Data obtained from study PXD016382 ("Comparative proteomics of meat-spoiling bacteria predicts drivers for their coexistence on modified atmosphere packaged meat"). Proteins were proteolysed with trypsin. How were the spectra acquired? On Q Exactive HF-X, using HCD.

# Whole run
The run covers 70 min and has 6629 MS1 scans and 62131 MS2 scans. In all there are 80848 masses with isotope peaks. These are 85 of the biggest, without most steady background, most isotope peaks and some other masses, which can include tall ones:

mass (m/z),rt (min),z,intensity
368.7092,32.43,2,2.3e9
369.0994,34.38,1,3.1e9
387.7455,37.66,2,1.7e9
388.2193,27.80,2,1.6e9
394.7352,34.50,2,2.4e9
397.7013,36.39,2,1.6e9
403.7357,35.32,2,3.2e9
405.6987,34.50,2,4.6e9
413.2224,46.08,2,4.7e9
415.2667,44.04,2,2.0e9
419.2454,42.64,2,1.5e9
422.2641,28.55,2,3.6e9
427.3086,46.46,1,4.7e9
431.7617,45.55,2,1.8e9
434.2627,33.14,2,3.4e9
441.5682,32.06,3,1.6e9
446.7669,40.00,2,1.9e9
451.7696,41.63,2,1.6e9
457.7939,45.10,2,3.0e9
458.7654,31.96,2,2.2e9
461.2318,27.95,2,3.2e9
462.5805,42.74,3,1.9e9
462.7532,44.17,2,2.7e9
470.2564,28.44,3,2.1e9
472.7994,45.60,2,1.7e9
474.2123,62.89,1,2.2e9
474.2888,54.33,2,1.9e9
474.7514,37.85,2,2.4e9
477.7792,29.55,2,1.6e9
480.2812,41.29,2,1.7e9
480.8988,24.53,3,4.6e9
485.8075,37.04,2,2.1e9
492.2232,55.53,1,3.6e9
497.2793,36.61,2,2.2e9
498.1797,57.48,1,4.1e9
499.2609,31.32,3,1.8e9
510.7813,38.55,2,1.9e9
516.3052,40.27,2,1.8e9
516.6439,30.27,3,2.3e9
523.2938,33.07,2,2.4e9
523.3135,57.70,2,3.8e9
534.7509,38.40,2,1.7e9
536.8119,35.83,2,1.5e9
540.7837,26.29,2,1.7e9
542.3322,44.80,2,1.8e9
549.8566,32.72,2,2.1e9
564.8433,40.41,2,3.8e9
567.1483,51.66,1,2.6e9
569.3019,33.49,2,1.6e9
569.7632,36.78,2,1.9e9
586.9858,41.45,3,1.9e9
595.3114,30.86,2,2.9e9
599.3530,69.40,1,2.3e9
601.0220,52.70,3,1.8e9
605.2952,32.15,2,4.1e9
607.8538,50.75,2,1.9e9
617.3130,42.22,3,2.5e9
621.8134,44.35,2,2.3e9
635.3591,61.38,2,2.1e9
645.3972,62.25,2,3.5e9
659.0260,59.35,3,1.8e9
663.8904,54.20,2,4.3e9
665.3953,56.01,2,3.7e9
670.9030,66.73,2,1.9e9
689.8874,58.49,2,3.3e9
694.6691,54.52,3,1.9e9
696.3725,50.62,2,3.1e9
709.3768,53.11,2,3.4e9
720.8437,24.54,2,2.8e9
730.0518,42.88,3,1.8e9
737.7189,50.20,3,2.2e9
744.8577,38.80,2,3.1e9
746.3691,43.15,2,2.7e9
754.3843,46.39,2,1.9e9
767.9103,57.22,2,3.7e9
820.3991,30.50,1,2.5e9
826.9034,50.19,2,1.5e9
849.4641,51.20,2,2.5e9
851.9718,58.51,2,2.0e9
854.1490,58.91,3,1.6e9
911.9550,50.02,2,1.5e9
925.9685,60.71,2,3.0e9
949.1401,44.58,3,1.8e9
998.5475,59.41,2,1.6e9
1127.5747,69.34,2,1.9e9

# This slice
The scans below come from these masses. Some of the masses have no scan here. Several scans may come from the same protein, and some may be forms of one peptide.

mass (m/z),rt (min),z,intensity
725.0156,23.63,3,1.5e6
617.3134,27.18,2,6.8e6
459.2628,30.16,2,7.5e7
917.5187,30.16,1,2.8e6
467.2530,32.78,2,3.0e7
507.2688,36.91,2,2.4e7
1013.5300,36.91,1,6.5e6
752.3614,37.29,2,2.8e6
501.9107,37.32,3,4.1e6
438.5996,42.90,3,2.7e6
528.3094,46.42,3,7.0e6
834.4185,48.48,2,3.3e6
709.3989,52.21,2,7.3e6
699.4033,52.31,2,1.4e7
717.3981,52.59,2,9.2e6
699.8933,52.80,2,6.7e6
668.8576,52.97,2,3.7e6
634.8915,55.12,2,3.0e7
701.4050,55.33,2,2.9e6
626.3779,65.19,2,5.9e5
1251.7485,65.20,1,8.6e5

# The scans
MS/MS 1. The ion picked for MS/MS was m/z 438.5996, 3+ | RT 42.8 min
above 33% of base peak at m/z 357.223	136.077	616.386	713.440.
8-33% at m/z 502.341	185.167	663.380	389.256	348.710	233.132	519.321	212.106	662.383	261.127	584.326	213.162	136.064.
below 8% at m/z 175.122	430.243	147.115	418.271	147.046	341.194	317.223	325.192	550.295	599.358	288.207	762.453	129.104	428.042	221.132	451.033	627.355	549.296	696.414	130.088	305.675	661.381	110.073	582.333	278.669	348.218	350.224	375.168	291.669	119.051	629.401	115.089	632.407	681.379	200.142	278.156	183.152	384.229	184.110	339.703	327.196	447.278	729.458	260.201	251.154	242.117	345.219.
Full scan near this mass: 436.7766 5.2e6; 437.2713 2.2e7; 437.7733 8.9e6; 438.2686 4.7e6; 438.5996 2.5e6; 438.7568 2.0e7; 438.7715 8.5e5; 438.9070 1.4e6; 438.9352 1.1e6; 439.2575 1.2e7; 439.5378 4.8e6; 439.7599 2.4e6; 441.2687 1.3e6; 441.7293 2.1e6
Peak identities:
  110.073 imm. H
  129.104 y1-H2O
  130.088 y1-NH3
  136.077 imm. Y
  147.115 y1
  185.167 a2
  213.162 b2
  260.201 y2
  317.223 y3
  341.194 b6²⁺
  350.224 b3
  418.271 y4
  519.321 y5
  584.326 b5
  632.407 y6
  681.379 b6
  729.458 y7
Sequence: VLHYAPITTGLK isolated at M+1 (almost certain, 99%)

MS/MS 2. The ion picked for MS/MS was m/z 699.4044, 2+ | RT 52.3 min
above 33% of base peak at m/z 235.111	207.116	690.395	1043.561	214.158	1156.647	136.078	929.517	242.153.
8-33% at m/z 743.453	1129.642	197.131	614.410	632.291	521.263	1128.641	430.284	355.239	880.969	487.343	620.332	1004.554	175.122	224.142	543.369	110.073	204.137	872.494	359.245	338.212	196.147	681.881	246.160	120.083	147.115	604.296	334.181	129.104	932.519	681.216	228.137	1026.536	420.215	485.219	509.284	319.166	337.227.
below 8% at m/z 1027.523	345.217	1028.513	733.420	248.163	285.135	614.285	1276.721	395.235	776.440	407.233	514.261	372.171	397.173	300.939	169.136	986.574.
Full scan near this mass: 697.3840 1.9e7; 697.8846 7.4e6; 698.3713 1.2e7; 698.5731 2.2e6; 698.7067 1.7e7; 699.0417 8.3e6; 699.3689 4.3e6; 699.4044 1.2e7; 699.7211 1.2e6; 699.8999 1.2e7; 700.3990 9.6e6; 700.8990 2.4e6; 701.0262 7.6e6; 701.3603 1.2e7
Peak identities:
  175.122 y1
  214.158 a2
  224.142 b2-H2O
  228.137 LN internal
  242.153 b2
  246.160 y2
  337.227 b3-H2O
  338.212 b3-NH3
  355.239 b3
  359.245 y3
  430.284 y4
  509.284 b5-NH3
  543.369 y5
  614.410 y6
  690.395 precursor-H2O²⁺
  743.453 y7
  872.494 y8
  929.517 y9
  1026.536 y10-NH3
  1043.561 y10
  1156.647 y11
Sequence: QLLNGEEALALAR (almost certain, 99%)

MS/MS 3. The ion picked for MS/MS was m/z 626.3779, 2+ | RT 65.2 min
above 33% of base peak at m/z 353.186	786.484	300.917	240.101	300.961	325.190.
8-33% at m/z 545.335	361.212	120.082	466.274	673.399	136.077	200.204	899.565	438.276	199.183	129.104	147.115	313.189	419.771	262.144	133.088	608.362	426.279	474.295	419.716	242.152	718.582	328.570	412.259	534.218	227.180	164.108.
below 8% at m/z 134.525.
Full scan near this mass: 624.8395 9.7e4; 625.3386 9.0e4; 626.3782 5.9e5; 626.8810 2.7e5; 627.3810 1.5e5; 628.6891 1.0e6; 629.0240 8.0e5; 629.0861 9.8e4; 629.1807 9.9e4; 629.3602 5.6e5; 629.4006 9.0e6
Peak identities:
  129.104 y1-H2O
  147.115 y1
  199.183 LI-CO internal
  227.180 LI internal
  240.101 b2
  242.152 QL internal
  262.144 y2
  313.189 LQA internal
  325.190 a3
  353.186 b3
  361.212 y3
  412.259 QAIV internal
  426.279 ILQA internal
  438.276 a4
  466.274 b4
  474.295 y4
  545.335 y5
  673.399 y6
  786.484 y7
  899.565 y8
Sequence: [-17.0265]-QQLILQAIVDK (almost certain, 99%)

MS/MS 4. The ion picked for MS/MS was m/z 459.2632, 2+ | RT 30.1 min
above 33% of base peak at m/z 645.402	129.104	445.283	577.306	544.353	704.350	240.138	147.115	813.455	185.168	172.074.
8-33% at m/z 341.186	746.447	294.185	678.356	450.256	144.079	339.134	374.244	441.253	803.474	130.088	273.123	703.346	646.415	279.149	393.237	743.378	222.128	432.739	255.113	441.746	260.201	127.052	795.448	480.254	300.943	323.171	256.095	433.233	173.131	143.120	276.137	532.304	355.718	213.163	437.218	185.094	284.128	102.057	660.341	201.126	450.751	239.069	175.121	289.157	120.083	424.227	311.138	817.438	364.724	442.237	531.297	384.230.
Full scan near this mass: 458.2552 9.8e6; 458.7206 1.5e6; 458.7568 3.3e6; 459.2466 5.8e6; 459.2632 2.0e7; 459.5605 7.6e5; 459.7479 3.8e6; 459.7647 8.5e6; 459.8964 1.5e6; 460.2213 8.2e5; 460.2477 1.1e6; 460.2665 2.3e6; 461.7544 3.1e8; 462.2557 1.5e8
Peak identities:
  129.104 y1-H2O
  130.088 y1-NH3
  144.079 a2
  147.115 y1
  172.074 b2
  255.113 b3-H2O
  256.095 b3-NH3
  260.201 y2
  273.123 b3
  364.724 y7-H2O²⁺
  374.244 y3
  393.237 y8-H2O²⁺
  445.283 y4
  450.256 precursor-H2O²⁺
  450.751 precursor-NH3²⁺
  544.353 y5
  645.402 y6
  746.447 y7
  803.474 y8
Sequence: NGTTVANLK (almost certain, 99%)

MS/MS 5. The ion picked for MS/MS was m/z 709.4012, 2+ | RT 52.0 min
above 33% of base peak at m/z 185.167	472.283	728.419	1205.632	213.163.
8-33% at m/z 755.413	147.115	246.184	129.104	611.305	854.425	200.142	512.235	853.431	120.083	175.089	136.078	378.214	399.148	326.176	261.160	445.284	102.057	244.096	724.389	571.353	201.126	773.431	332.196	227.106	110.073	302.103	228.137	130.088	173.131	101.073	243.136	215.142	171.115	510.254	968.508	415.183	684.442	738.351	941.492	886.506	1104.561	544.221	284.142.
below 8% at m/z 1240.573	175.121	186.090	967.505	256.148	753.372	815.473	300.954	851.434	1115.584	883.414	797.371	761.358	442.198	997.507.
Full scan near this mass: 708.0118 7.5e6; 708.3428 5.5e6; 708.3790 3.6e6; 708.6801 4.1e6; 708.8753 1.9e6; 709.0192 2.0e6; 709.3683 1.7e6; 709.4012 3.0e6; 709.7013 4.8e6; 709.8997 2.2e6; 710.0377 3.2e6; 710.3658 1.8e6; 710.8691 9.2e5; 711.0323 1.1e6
Peak identities:
  129.104 y1-H2O
  130.088 y1-NH3
  147.115 y1
  185.167 a2
  213.163 b2
  261.160 y2
  332.196 y3
  445.284 y4
  1205.632 y11
Sequence: VISGDSLW[+15.9949]VIANK (less likely, 35%)

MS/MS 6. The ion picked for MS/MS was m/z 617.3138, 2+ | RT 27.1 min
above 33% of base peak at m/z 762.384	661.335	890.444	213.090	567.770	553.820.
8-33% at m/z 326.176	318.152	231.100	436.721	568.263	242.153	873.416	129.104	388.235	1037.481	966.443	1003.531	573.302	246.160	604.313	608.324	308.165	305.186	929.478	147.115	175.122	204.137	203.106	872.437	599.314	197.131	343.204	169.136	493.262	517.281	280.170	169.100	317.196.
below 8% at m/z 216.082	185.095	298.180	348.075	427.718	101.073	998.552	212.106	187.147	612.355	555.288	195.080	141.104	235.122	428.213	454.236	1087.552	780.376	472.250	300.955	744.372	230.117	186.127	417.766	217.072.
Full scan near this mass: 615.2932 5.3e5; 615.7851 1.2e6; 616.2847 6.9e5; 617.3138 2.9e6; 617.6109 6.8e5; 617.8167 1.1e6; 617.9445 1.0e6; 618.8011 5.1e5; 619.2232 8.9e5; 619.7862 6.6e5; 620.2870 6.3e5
Peak identities:
  101.073 imm. Q
  175.122 y1
  203.106 a2
  212.106 QT-H2O internal
  213.090 b2-H2O
  230.117 QT internal
  231.100 b2
  242.153 IQ internal
  246.160 y2
  317.196 y3
  326.176 b3-H2O
  343.204 TIQ internal
  388.235 y4
  436.721 y9-H2O²⁺
  454.236 b4-H2O
  472.250 b4
  493.262 y10-H2O²⁺
  517.281 y5
  555.288 b5-H2O
  604.313 y6
  661.335 y7
  744.372 y8-H2O
  762.384 y8
  872.437 y9-H2O
  873.416 y9-NH3
  890.444 y9
  1003.531 y10
  1087.552 y11-NH3
Sequence: ETIQTGSEAAAR (almost certain, 99%)

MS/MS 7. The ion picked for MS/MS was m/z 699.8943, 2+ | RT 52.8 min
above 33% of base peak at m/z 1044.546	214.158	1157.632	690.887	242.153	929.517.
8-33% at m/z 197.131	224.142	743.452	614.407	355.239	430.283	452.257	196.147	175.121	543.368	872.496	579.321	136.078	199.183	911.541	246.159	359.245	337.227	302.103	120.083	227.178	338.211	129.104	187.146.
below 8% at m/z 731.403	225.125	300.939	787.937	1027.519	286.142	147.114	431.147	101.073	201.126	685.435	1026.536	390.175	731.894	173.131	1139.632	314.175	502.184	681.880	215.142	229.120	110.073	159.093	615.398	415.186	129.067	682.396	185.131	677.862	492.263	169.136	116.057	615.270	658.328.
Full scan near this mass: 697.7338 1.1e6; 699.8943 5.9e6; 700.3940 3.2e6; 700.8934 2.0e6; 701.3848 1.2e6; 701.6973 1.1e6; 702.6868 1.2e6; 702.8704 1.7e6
Relative to scan 2, the neutral mass is about 0.98 Da heavier. Recurring here: scan 2's y2, y3, y4, y5, y6, y7, y8 and y9. Moved by the same mass: that scan's y10 to 1044.546, y11 to 1157.632.
Peak identities:
  101.073 a1
  175.121 y1
  185.131 AL internal
  199.183 LL-CO internal
  201.126 LN[+0.9840]-CO internal
  214.158 a2
  224.142 b2-H2O
  225.125 b2-NH3
  227.178 LL internal
  229.120 LN[+0.9840] internal
  242.153 b2
  246.159 y2
  286.142 LN[+0.9840]G internal
  302.103 N[+0.9840]GE internal
  314.175 EAL internal
  337.227 b3-H2O
  338.211 b3-NH3
  355.239 b3
  359.245 y3
  415.186 LN[+0.9840]GE internal
  430.283 y4
  431.147 N[+0.9840]GEE internal
  452.257 b4-H2O
  543.368 y5
  579.321 y11²⁺
  614.407 y6
  690.887 precursor-H2O²⁺
  743.452 y7
  872.496 y8
  929.517 y9
  1026.536 y10-H2O
  1027.519 y10-NH3
  1044.546 y10
  1157.632 y11
Sequence: QLLN[+0.9840]GEEALALAR (almost certain, 99%)

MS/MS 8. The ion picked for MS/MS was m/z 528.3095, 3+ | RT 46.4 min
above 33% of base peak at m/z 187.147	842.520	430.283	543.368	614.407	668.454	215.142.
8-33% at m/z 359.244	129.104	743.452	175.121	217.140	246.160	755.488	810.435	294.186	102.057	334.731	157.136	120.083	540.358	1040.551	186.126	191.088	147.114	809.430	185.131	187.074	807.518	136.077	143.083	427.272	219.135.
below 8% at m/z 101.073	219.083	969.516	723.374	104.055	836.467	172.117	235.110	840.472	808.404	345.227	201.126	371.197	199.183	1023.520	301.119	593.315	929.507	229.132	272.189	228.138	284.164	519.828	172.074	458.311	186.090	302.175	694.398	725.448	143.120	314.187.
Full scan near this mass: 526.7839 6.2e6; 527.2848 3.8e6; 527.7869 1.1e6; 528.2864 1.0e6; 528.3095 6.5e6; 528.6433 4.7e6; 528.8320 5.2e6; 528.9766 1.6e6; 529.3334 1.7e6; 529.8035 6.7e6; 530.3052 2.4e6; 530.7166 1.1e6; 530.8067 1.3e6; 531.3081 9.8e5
Against scan 2, the neutral mass is about 185.11 Da heavier. Shared peaks include scan 2's y1, y2, y3, y4, y5, y6 and y7. Shifted by that mass: that scan's b2 to 427.272 (b4 here), b3 to 540.358 (b5 here).
Peak identities:
  101.073 imm. Q
  102.057 imm. E
  175.121 y1
  186.126 b2
  229.132 y2-NH3
  246.160 y2
  272.189 y5²⁺
  301.119 NGE internal
  314.187 b3
  359.244 y3
  427.272 b4
  430.283 y4
  540.358 b5
  543.368 y5
  614.407 y6
  694.398 b7-NH3
  725.448 y7-H2O
  743.452 y7
  840.472 b8
  969.516 b9
  1023.520 b10-NH3
  1040.551 b10
Sequence: GKQLLNGEEALALAR (almost certain, 99%)

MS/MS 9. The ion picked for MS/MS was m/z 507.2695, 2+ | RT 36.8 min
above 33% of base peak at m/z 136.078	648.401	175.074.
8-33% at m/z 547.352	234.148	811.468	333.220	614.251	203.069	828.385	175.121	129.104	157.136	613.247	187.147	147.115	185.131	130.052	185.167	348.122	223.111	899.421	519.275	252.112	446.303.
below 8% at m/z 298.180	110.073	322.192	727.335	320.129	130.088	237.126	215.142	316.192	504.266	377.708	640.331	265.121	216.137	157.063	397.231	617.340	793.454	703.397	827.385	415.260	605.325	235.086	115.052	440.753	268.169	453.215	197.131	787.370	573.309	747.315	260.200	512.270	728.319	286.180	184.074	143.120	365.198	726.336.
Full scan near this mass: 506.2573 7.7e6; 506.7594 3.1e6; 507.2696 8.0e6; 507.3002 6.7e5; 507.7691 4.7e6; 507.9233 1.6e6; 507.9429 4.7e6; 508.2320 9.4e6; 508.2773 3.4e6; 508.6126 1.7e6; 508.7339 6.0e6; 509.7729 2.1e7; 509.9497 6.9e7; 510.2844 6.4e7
Peak identities:
  129.104 y1-H2O
  130.088 y1-NH3
  136.078 imm. Y
  147.115 y1
  175.074 a2
  203.069 b2
  215.142 y4-NH3²⁺
  216.137 y2-H2O
  234.148 y2
  237.126 YT-CO internal
  265.121 YT internal
  316.192 y3-NH3
  333.220 y3
  348.122 b3-H2O
  397.231 y7-H2O²⁺
  415.260 TTIV internal
  440.753 y8-H2O²⁺
  446.303 y4
  547.352 y5
  648.401 y6
  793.454 y7-H2O
  811.468 y7
Sequence: DSYTTIVSK (almost certain, 99%)
Probable second peptide in the scan: LATIC[+57.0215]YDR, 2+, precursor 506.26. Ions: y1 175.121, b2 185.131, b3 286.180, y3 453.215, y4 613.247, y5 726.336, y6 827.385

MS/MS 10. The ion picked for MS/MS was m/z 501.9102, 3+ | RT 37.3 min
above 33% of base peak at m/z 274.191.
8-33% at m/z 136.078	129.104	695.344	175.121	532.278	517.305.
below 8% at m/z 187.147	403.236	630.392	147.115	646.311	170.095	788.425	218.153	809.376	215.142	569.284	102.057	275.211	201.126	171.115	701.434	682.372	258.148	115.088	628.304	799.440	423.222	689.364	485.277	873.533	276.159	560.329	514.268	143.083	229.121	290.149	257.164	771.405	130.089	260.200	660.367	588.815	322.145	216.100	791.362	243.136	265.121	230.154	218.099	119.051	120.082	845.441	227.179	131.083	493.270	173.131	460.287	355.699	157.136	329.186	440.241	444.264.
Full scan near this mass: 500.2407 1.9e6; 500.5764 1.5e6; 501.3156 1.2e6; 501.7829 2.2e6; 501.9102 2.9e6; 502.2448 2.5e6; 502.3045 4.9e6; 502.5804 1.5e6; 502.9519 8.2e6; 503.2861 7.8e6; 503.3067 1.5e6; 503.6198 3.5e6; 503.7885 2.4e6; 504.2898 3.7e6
Peak identities:
  102.057 imm. E
  136.078 imm. Y
  175.121 y1
  230.154 b2
  290.149 y2
  403.236 y3
  514.268 y4-H2O
  532.278 y4
  628.304 b6-H2O
  646.311 b6
  695.344 y5
  791.362 b7-H2O
  809.376 b7
Sequence: KTVDDSYYELDR (almost certain, 99%)

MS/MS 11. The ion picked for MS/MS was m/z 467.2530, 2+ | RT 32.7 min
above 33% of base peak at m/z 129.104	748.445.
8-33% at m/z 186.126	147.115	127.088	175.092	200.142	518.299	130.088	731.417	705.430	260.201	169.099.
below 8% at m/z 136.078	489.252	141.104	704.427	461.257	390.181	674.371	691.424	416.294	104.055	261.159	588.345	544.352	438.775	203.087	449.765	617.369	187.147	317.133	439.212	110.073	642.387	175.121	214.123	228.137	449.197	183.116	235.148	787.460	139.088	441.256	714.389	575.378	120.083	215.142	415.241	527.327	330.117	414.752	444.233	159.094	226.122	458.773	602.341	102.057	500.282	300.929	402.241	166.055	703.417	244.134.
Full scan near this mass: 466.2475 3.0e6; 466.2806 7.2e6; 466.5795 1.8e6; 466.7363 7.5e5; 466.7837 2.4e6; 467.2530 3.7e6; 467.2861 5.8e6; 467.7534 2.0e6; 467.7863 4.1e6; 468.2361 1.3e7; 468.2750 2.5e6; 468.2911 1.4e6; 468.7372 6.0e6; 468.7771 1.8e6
Peak identities:
  104.055 imm. M
  129.104 y1-H2O
  130.088 y1-NH3
  147.115 y1
  175.092 a2
  203.087 b2
  244.134 y2-NH3
  261.159 y2
  317.133 b3
  518.299 y5
  617.369 y6
  714.389 y7-NH3
  731.417 y7
Sequence: AMNVGSINK (highly likely, 85%)
Probable second peptide in the scan: GKGFQGVIK, 2+, precursor 467.29. Ions: b2 186.126, y2 260.201, y4 416.294, y5 544.352, b7 674.371, y6 691.424, y7 748.445, b8 787.460

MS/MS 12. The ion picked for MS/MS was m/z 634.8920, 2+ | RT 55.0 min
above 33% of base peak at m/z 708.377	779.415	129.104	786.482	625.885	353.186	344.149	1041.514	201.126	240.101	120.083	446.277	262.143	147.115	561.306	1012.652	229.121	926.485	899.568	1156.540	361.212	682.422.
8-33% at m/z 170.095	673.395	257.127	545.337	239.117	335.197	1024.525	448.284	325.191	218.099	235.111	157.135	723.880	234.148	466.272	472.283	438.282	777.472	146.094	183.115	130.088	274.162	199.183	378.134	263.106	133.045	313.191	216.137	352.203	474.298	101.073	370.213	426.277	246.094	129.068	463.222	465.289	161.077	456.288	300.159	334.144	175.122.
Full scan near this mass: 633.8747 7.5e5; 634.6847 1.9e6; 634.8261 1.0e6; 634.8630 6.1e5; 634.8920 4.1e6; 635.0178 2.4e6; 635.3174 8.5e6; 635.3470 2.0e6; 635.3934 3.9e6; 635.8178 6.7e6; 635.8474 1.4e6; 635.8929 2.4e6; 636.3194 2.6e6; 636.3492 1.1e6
Relative to scan 3, the neutral mass is about 17.03 Da heavier. Shared peaks include scan 3's y1, y2, y3, y4, y5, y6, y7 and y8. Moved by the same mass: that scan's b2 to 257.127, b3 to 370.213.
Peak identities:
  101.073 a1
  129.104 y1-H2O
  130.088 y1-NH3
  147.115 y1
  239.117 b2-H2O
  240.101 b2-NH3
  257.127 b2
  262.143 y2
  313.191 LQA internal
  352.203 b3-H2O
  353.186 b3-NH3
  361.212 y3
  370.213 b3
  426.277 ILQA internal
  456.288 y4-H2O
  465.289 b4-H2O
  466.272 b4-NH3
  474.298 y4
  545.337 y5
  625.885 precursor-H2O²⁺
  673.395 y6
  777.472 b7-H2O
  786.482 y7
  899.568 y8
  1012.652 y9
Sequence: QQLILQAIVDK (almost certain, 99%)
Probable second peptide in the scan: LDDFAFDLSAR, 2+, precursor 635.32. Ions: y1 175.122, b2 229.121, b3 344.149, y4 446.277, y5 561.306, y6 708.377, y7 779.415, y8 926.485, y9 1041.514, y10 1156.540

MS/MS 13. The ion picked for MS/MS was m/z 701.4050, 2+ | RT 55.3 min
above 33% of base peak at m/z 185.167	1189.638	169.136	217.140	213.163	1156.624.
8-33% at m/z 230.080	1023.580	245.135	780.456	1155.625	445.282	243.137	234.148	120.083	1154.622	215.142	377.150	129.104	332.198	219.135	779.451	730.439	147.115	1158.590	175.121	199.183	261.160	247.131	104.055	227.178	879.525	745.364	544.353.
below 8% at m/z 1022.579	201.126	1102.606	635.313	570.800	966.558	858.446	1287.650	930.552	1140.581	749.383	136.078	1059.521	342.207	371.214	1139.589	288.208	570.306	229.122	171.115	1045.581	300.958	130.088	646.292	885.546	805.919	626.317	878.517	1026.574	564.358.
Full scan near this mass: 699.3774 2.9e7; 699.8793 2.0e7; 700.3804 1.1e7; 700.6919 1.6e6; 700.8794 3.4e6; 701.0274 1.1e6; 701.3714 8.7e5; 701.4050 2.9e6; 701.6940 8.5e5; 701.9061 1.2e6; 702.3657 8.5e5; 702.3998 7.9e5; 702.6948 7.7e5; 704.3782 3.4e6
Peak identities:
  129.104 y1-H2O
  130.088 y1-NH3
  147.115 y1
  185.167 a2
  213.163 b2
  261.160 y2
  332.198 y3
  445.282 y4
  544.353 y5
  730.439 y6
  858.446 b8
  930.552 y8
  1045.581 y9
  1102.606 y10
  1189.638 y11
Sequence: VISGDSLWVIANK (highly likely, 90%)

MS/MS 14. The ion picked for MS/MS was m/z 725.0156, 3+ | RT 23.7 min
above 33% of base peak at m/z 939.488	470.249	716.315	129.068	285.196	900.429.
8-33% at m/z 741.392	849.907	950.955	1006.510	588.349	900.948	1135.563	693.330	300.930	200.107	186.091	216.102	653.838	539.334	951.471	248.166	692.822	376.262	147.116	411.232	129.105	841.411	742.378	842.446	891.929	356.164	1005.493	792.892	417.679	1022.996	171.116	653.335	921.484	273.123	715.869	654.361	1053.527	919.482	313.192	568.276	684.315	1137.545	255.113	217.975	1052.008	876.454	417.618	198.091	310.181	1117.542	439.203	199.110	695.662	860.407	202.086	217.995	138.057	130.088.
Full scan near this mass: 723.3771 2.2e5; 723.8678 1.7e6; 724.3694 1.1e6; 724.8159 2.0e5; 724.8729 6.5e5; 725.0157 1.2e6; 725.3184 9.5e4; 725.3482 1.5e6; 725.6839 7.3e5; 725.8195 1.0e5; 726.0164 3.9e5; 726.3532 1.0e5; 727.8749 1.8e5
Peak identities:
  129.068 b2
  129.105 y1-H2O
  130.088 y1-NH3
  147.116 y1
  186.091 b3
  202.086 GGS internal
  255.113 b4-H2O
  273.123 b4
  310.181 y2
  356.164 b5-H2O
  411.232 y3
  470.249 y8²⁺
  539.334 y4
  654.361 y5
  741.392 y6
  742.378 y13²⁺
  792.892 y14²⁺
  841.411 y15-NH3²⁺
  842.446 y7
  849.907 y15²⁺
  891.929 y16-NH3²⁺
  900.429 y16²⁺
  921.484 y8-H2O
  939.488 y8
  950.955 y17²⁺
  1022.996 y19²⁺
  1053.527 y9
  1137.545 y10-NH3
Sequence: AGGSTTNTNTNTNPTSN[+0.9840]KTYK (almost certain, 98%)

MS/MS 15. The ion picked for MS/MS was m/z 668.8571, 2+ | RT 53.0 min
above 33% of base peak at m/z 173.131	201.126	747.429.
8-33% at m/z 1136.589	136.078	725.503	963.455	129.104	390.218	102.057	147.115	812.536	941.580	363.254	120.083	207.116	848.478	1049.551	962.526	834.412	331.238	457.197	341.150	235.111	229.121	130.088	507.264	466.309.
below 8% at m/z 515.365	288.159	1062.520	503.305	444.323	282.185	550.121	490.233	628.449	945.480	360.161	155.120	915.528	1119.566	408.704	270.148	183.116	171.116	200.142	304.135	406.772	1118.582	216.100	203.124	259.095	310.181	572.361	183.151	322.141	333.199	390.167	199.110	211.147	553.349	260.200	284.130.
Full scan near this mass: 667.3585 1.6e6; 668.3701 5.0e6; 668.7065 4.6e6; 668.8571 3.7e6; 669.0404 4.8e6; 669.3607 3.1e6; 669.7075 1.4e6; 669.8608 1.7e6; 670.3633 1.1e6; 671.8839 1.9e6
Peak identities:
  120.083 imm. F
  129.104 y1-H2O
  130.088 y1-NH3
  147.115 y1
  171.116 IG internal
  173.131 a2
  183.116 b2-H2O
  199.110 TP internal
  201.126 b2
  216.100 NT internal
  270.148 b3-H2O
  288.159 b3
  333.199 y2
  390.167 SSNT internal
  390.218 y3
  503.305 y4
  747.429 y6
  834.412 b8
  848.478 y7
  962.526 y8
  1049.551 y9
  1118.582 y10-H2O
  1119.566 y10-NH3
  1136.589 y10
Sequence: SLSSNTPFIGWK (almost certain, 99%)
Probable second peptide in the scan: KYSQPTEEVESPLALALK, 3+, precursor 668.37. Ions: y2 260.200, y3 331.238, y4 444.323, b4 507.264, y5 515.365, y6 628.449, y7 725.503, y8 812.536, y9 941.580, b8 963.455, b9 1062.520

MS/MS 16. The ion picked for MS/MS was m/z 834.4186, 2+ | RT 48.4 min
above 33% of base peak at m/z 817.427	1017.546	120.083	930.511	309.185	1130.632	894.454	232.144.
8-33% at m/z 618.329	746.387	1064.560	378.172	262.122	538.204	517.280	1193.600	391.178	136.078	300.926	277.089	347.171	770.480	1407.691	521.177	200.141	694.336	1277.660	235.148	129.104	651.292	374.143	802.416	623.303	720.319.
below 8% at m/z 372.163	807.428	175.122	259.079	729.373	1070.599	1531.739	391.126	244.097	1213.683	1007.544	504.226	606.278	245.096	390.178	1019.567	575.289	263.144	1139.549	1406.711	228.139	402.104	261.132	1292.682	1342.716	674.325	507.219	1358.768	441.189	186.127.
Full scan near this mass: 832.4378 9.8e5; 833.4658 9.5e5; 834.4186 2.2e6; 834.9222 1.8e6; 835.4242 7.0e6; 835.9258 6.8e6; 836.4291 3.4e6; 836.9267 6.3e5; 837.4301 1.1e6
Peak identities:
  120.083 imm. F
  175.122 y1
  232.144 y2
  244.097 NE internal
  245.096 b2-NH3
  259.079 EM[+15.9949]-H2O internal
  261.132 M[+15.9949]L internal
  262.122 b2
  277.089 EM[+15.9949] internal
  347.171 y3
  372.163 EM[+15.9949]L-H2O internal
  374.143 b3-NH3
  390.178 EM[+15.9949]L internal
  517.280 y5
  521.177 b4-NH3
  538.204 b4
  618.329 y6
  651.292 b5
  674.325 b6-CH4SO
  720.319 b6-H2O
  746.387 y7
  802.416 precursor-CH4SO²⁺
  817.427 y8
  930.511 y9
  1017.546 y10
  1130.632 y11
  1277.660 y12
  1342.716 y13-CH4SO
  1406.711 y13
Sequence: FNEM[+15.9949]LSIAQTGLDGR (almost certain, 99%)

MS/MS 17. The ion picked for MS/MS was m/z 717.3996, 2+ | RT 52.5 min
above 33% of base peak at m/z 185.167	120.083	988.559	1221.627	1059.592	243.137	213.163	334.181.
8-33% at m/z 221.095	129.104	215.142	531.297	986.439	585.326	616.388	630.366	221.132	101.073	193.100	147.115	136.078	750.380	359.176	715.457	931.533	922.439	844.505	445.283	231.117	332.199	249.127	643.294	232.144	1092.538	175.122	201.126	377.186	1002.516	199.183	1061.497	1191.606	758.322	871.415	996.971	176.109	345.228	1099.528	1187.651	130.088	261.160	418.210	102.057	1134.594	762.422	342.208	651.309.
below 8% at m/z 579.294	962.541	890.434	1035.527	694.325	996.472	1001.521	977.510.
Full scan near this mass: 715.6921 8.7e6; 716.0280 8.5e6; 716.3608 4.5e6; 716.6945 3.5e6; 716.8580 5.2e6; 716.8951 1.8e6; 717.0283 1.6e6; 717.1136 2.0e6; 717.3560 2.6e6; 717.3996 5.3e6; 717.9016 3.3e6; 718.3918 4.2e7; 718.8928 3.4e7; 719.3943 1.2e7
Relative to scan 13, this peptide measures about 31.99 Da heavier. Shared peaks include scan 13's b2, y1, y2, y3 and y4. Shifted by that mass: that scan's b8 to 890.434, y6 to 762.422, y8 to 962.541, y10 to 1134.594, y11 to 1221.627.
Peak identities:
  129.104 y1-H2O
  130.088 y1-NH3
  147.115 y1
  185.167 a2
  213.163 b2
  261.160 y2
  332.199 y3
  445.283 y4
  762.422 y6
  890.434 b8
  962.541 y8
  1134.594 y10
  1221.627 y11
Sequence: VISGDSLW[+31.9898]VIANK (highly likely, 90%)

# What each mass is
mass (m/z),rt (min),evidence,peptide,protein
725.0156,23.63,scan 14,AGGSTTNTNTNTNPTSN[+0.9840]KTYK,Peptidoglycan hydrolase (A0AAW9KA68)
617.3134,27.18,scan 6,ETIQTGSEAAAR,pyrC
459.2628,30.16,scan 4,NGTTVANLK,Peptidoglycan hydrolase (A0AAW9KA68)
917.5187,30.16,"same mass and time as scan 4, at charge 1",NGTTVANLK,Peptidoglycan hydrolase (A0AAW9KA68)
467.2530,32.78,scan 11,AMNVGSINK,LCP family protein (A0AAW9K5X0)
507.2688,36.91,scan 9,DSYTTIVSK,LCP family protein (A0AAW9K5X0)
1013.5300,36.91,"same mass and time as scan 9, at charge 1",DSYTTIVSK,LCP family protein (A0AAW9K5X0)
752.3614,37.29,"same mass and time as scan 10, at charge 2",KTVDDSYYELDR,LCP family protein (A0AAW9K5X0)
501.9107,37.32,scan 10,KTVDDSYYELDR,LCP family protein (A0AAW9K5X0)
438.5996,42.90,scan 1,VLHYAPITTGLK isolated at M+1,pyrC
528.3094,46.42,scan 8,GKQLLNGEEALALAR,LCP family protein (A0AAW9K5X0)
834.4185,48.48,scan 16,FNEM[+15.9949]LSIAQTGLDGR,LCP family protein (A0AAW9K5X0)
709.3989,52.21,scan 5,VISGDSLW[+15.9949]VIANK (only a guess),"Peptidoglycan hydrolase (A0AAW9KA68), if the peptide is right"
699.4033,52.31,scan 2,QLLNGEEALALAR,LCP family protein (A0AAW9K5X0)
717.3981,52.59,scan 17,VISGDSLW[+31.9898]VIANK,Peptidoglycan hydrolase (A0AAW9KA68)
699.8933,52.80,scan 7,QLLN[+0.9840]GEEALALAR,LCP family protein (A0AAW9K5X0)
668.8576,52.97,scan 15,SLSSNTPFIGWK,pyrC
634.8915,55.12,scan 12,QQLILQAIVDK,LCP family protein (A0AAW9K5X0)
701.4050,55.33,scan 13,VISGDSLWVIANK,Peptidoglycan hydrolase (A0AAW9KA68)
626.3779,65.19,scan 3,[-17.0265]-QQLILQAIVDK,LCP family protein (A0AAW9K5X0)
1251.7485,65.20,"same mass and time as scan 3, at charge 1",[-17.0265]-QQLILQAIVDK,LCP family protein (A0AAW9K5X0)

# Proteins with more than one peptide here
- Scans 1, 6 and 15: 3 peptides of Dihydroorotase (pyrC, A0AAW9JZ72). These scans cover residues 74-85, 122-133 and 397-408 of its 425 residues.
- Scans 2, 3, 7, 8, 9, 10, 11, 12 and 16: 7 peptides of LCP family protein (RAK27_08945, A0AAW9K5X0). These scans cover residues 52-63, 126-134, 211-225, 239-258 and 276-290 of its 374 residues.
- Scans 4, 13, 14 and 17: 3 peptides of Peptidoglycan hydrolase (RAK27_15350, A0AAW9KA68). These scans cover residues 747-789 of its 809 residues. Scan 5 may belong here too.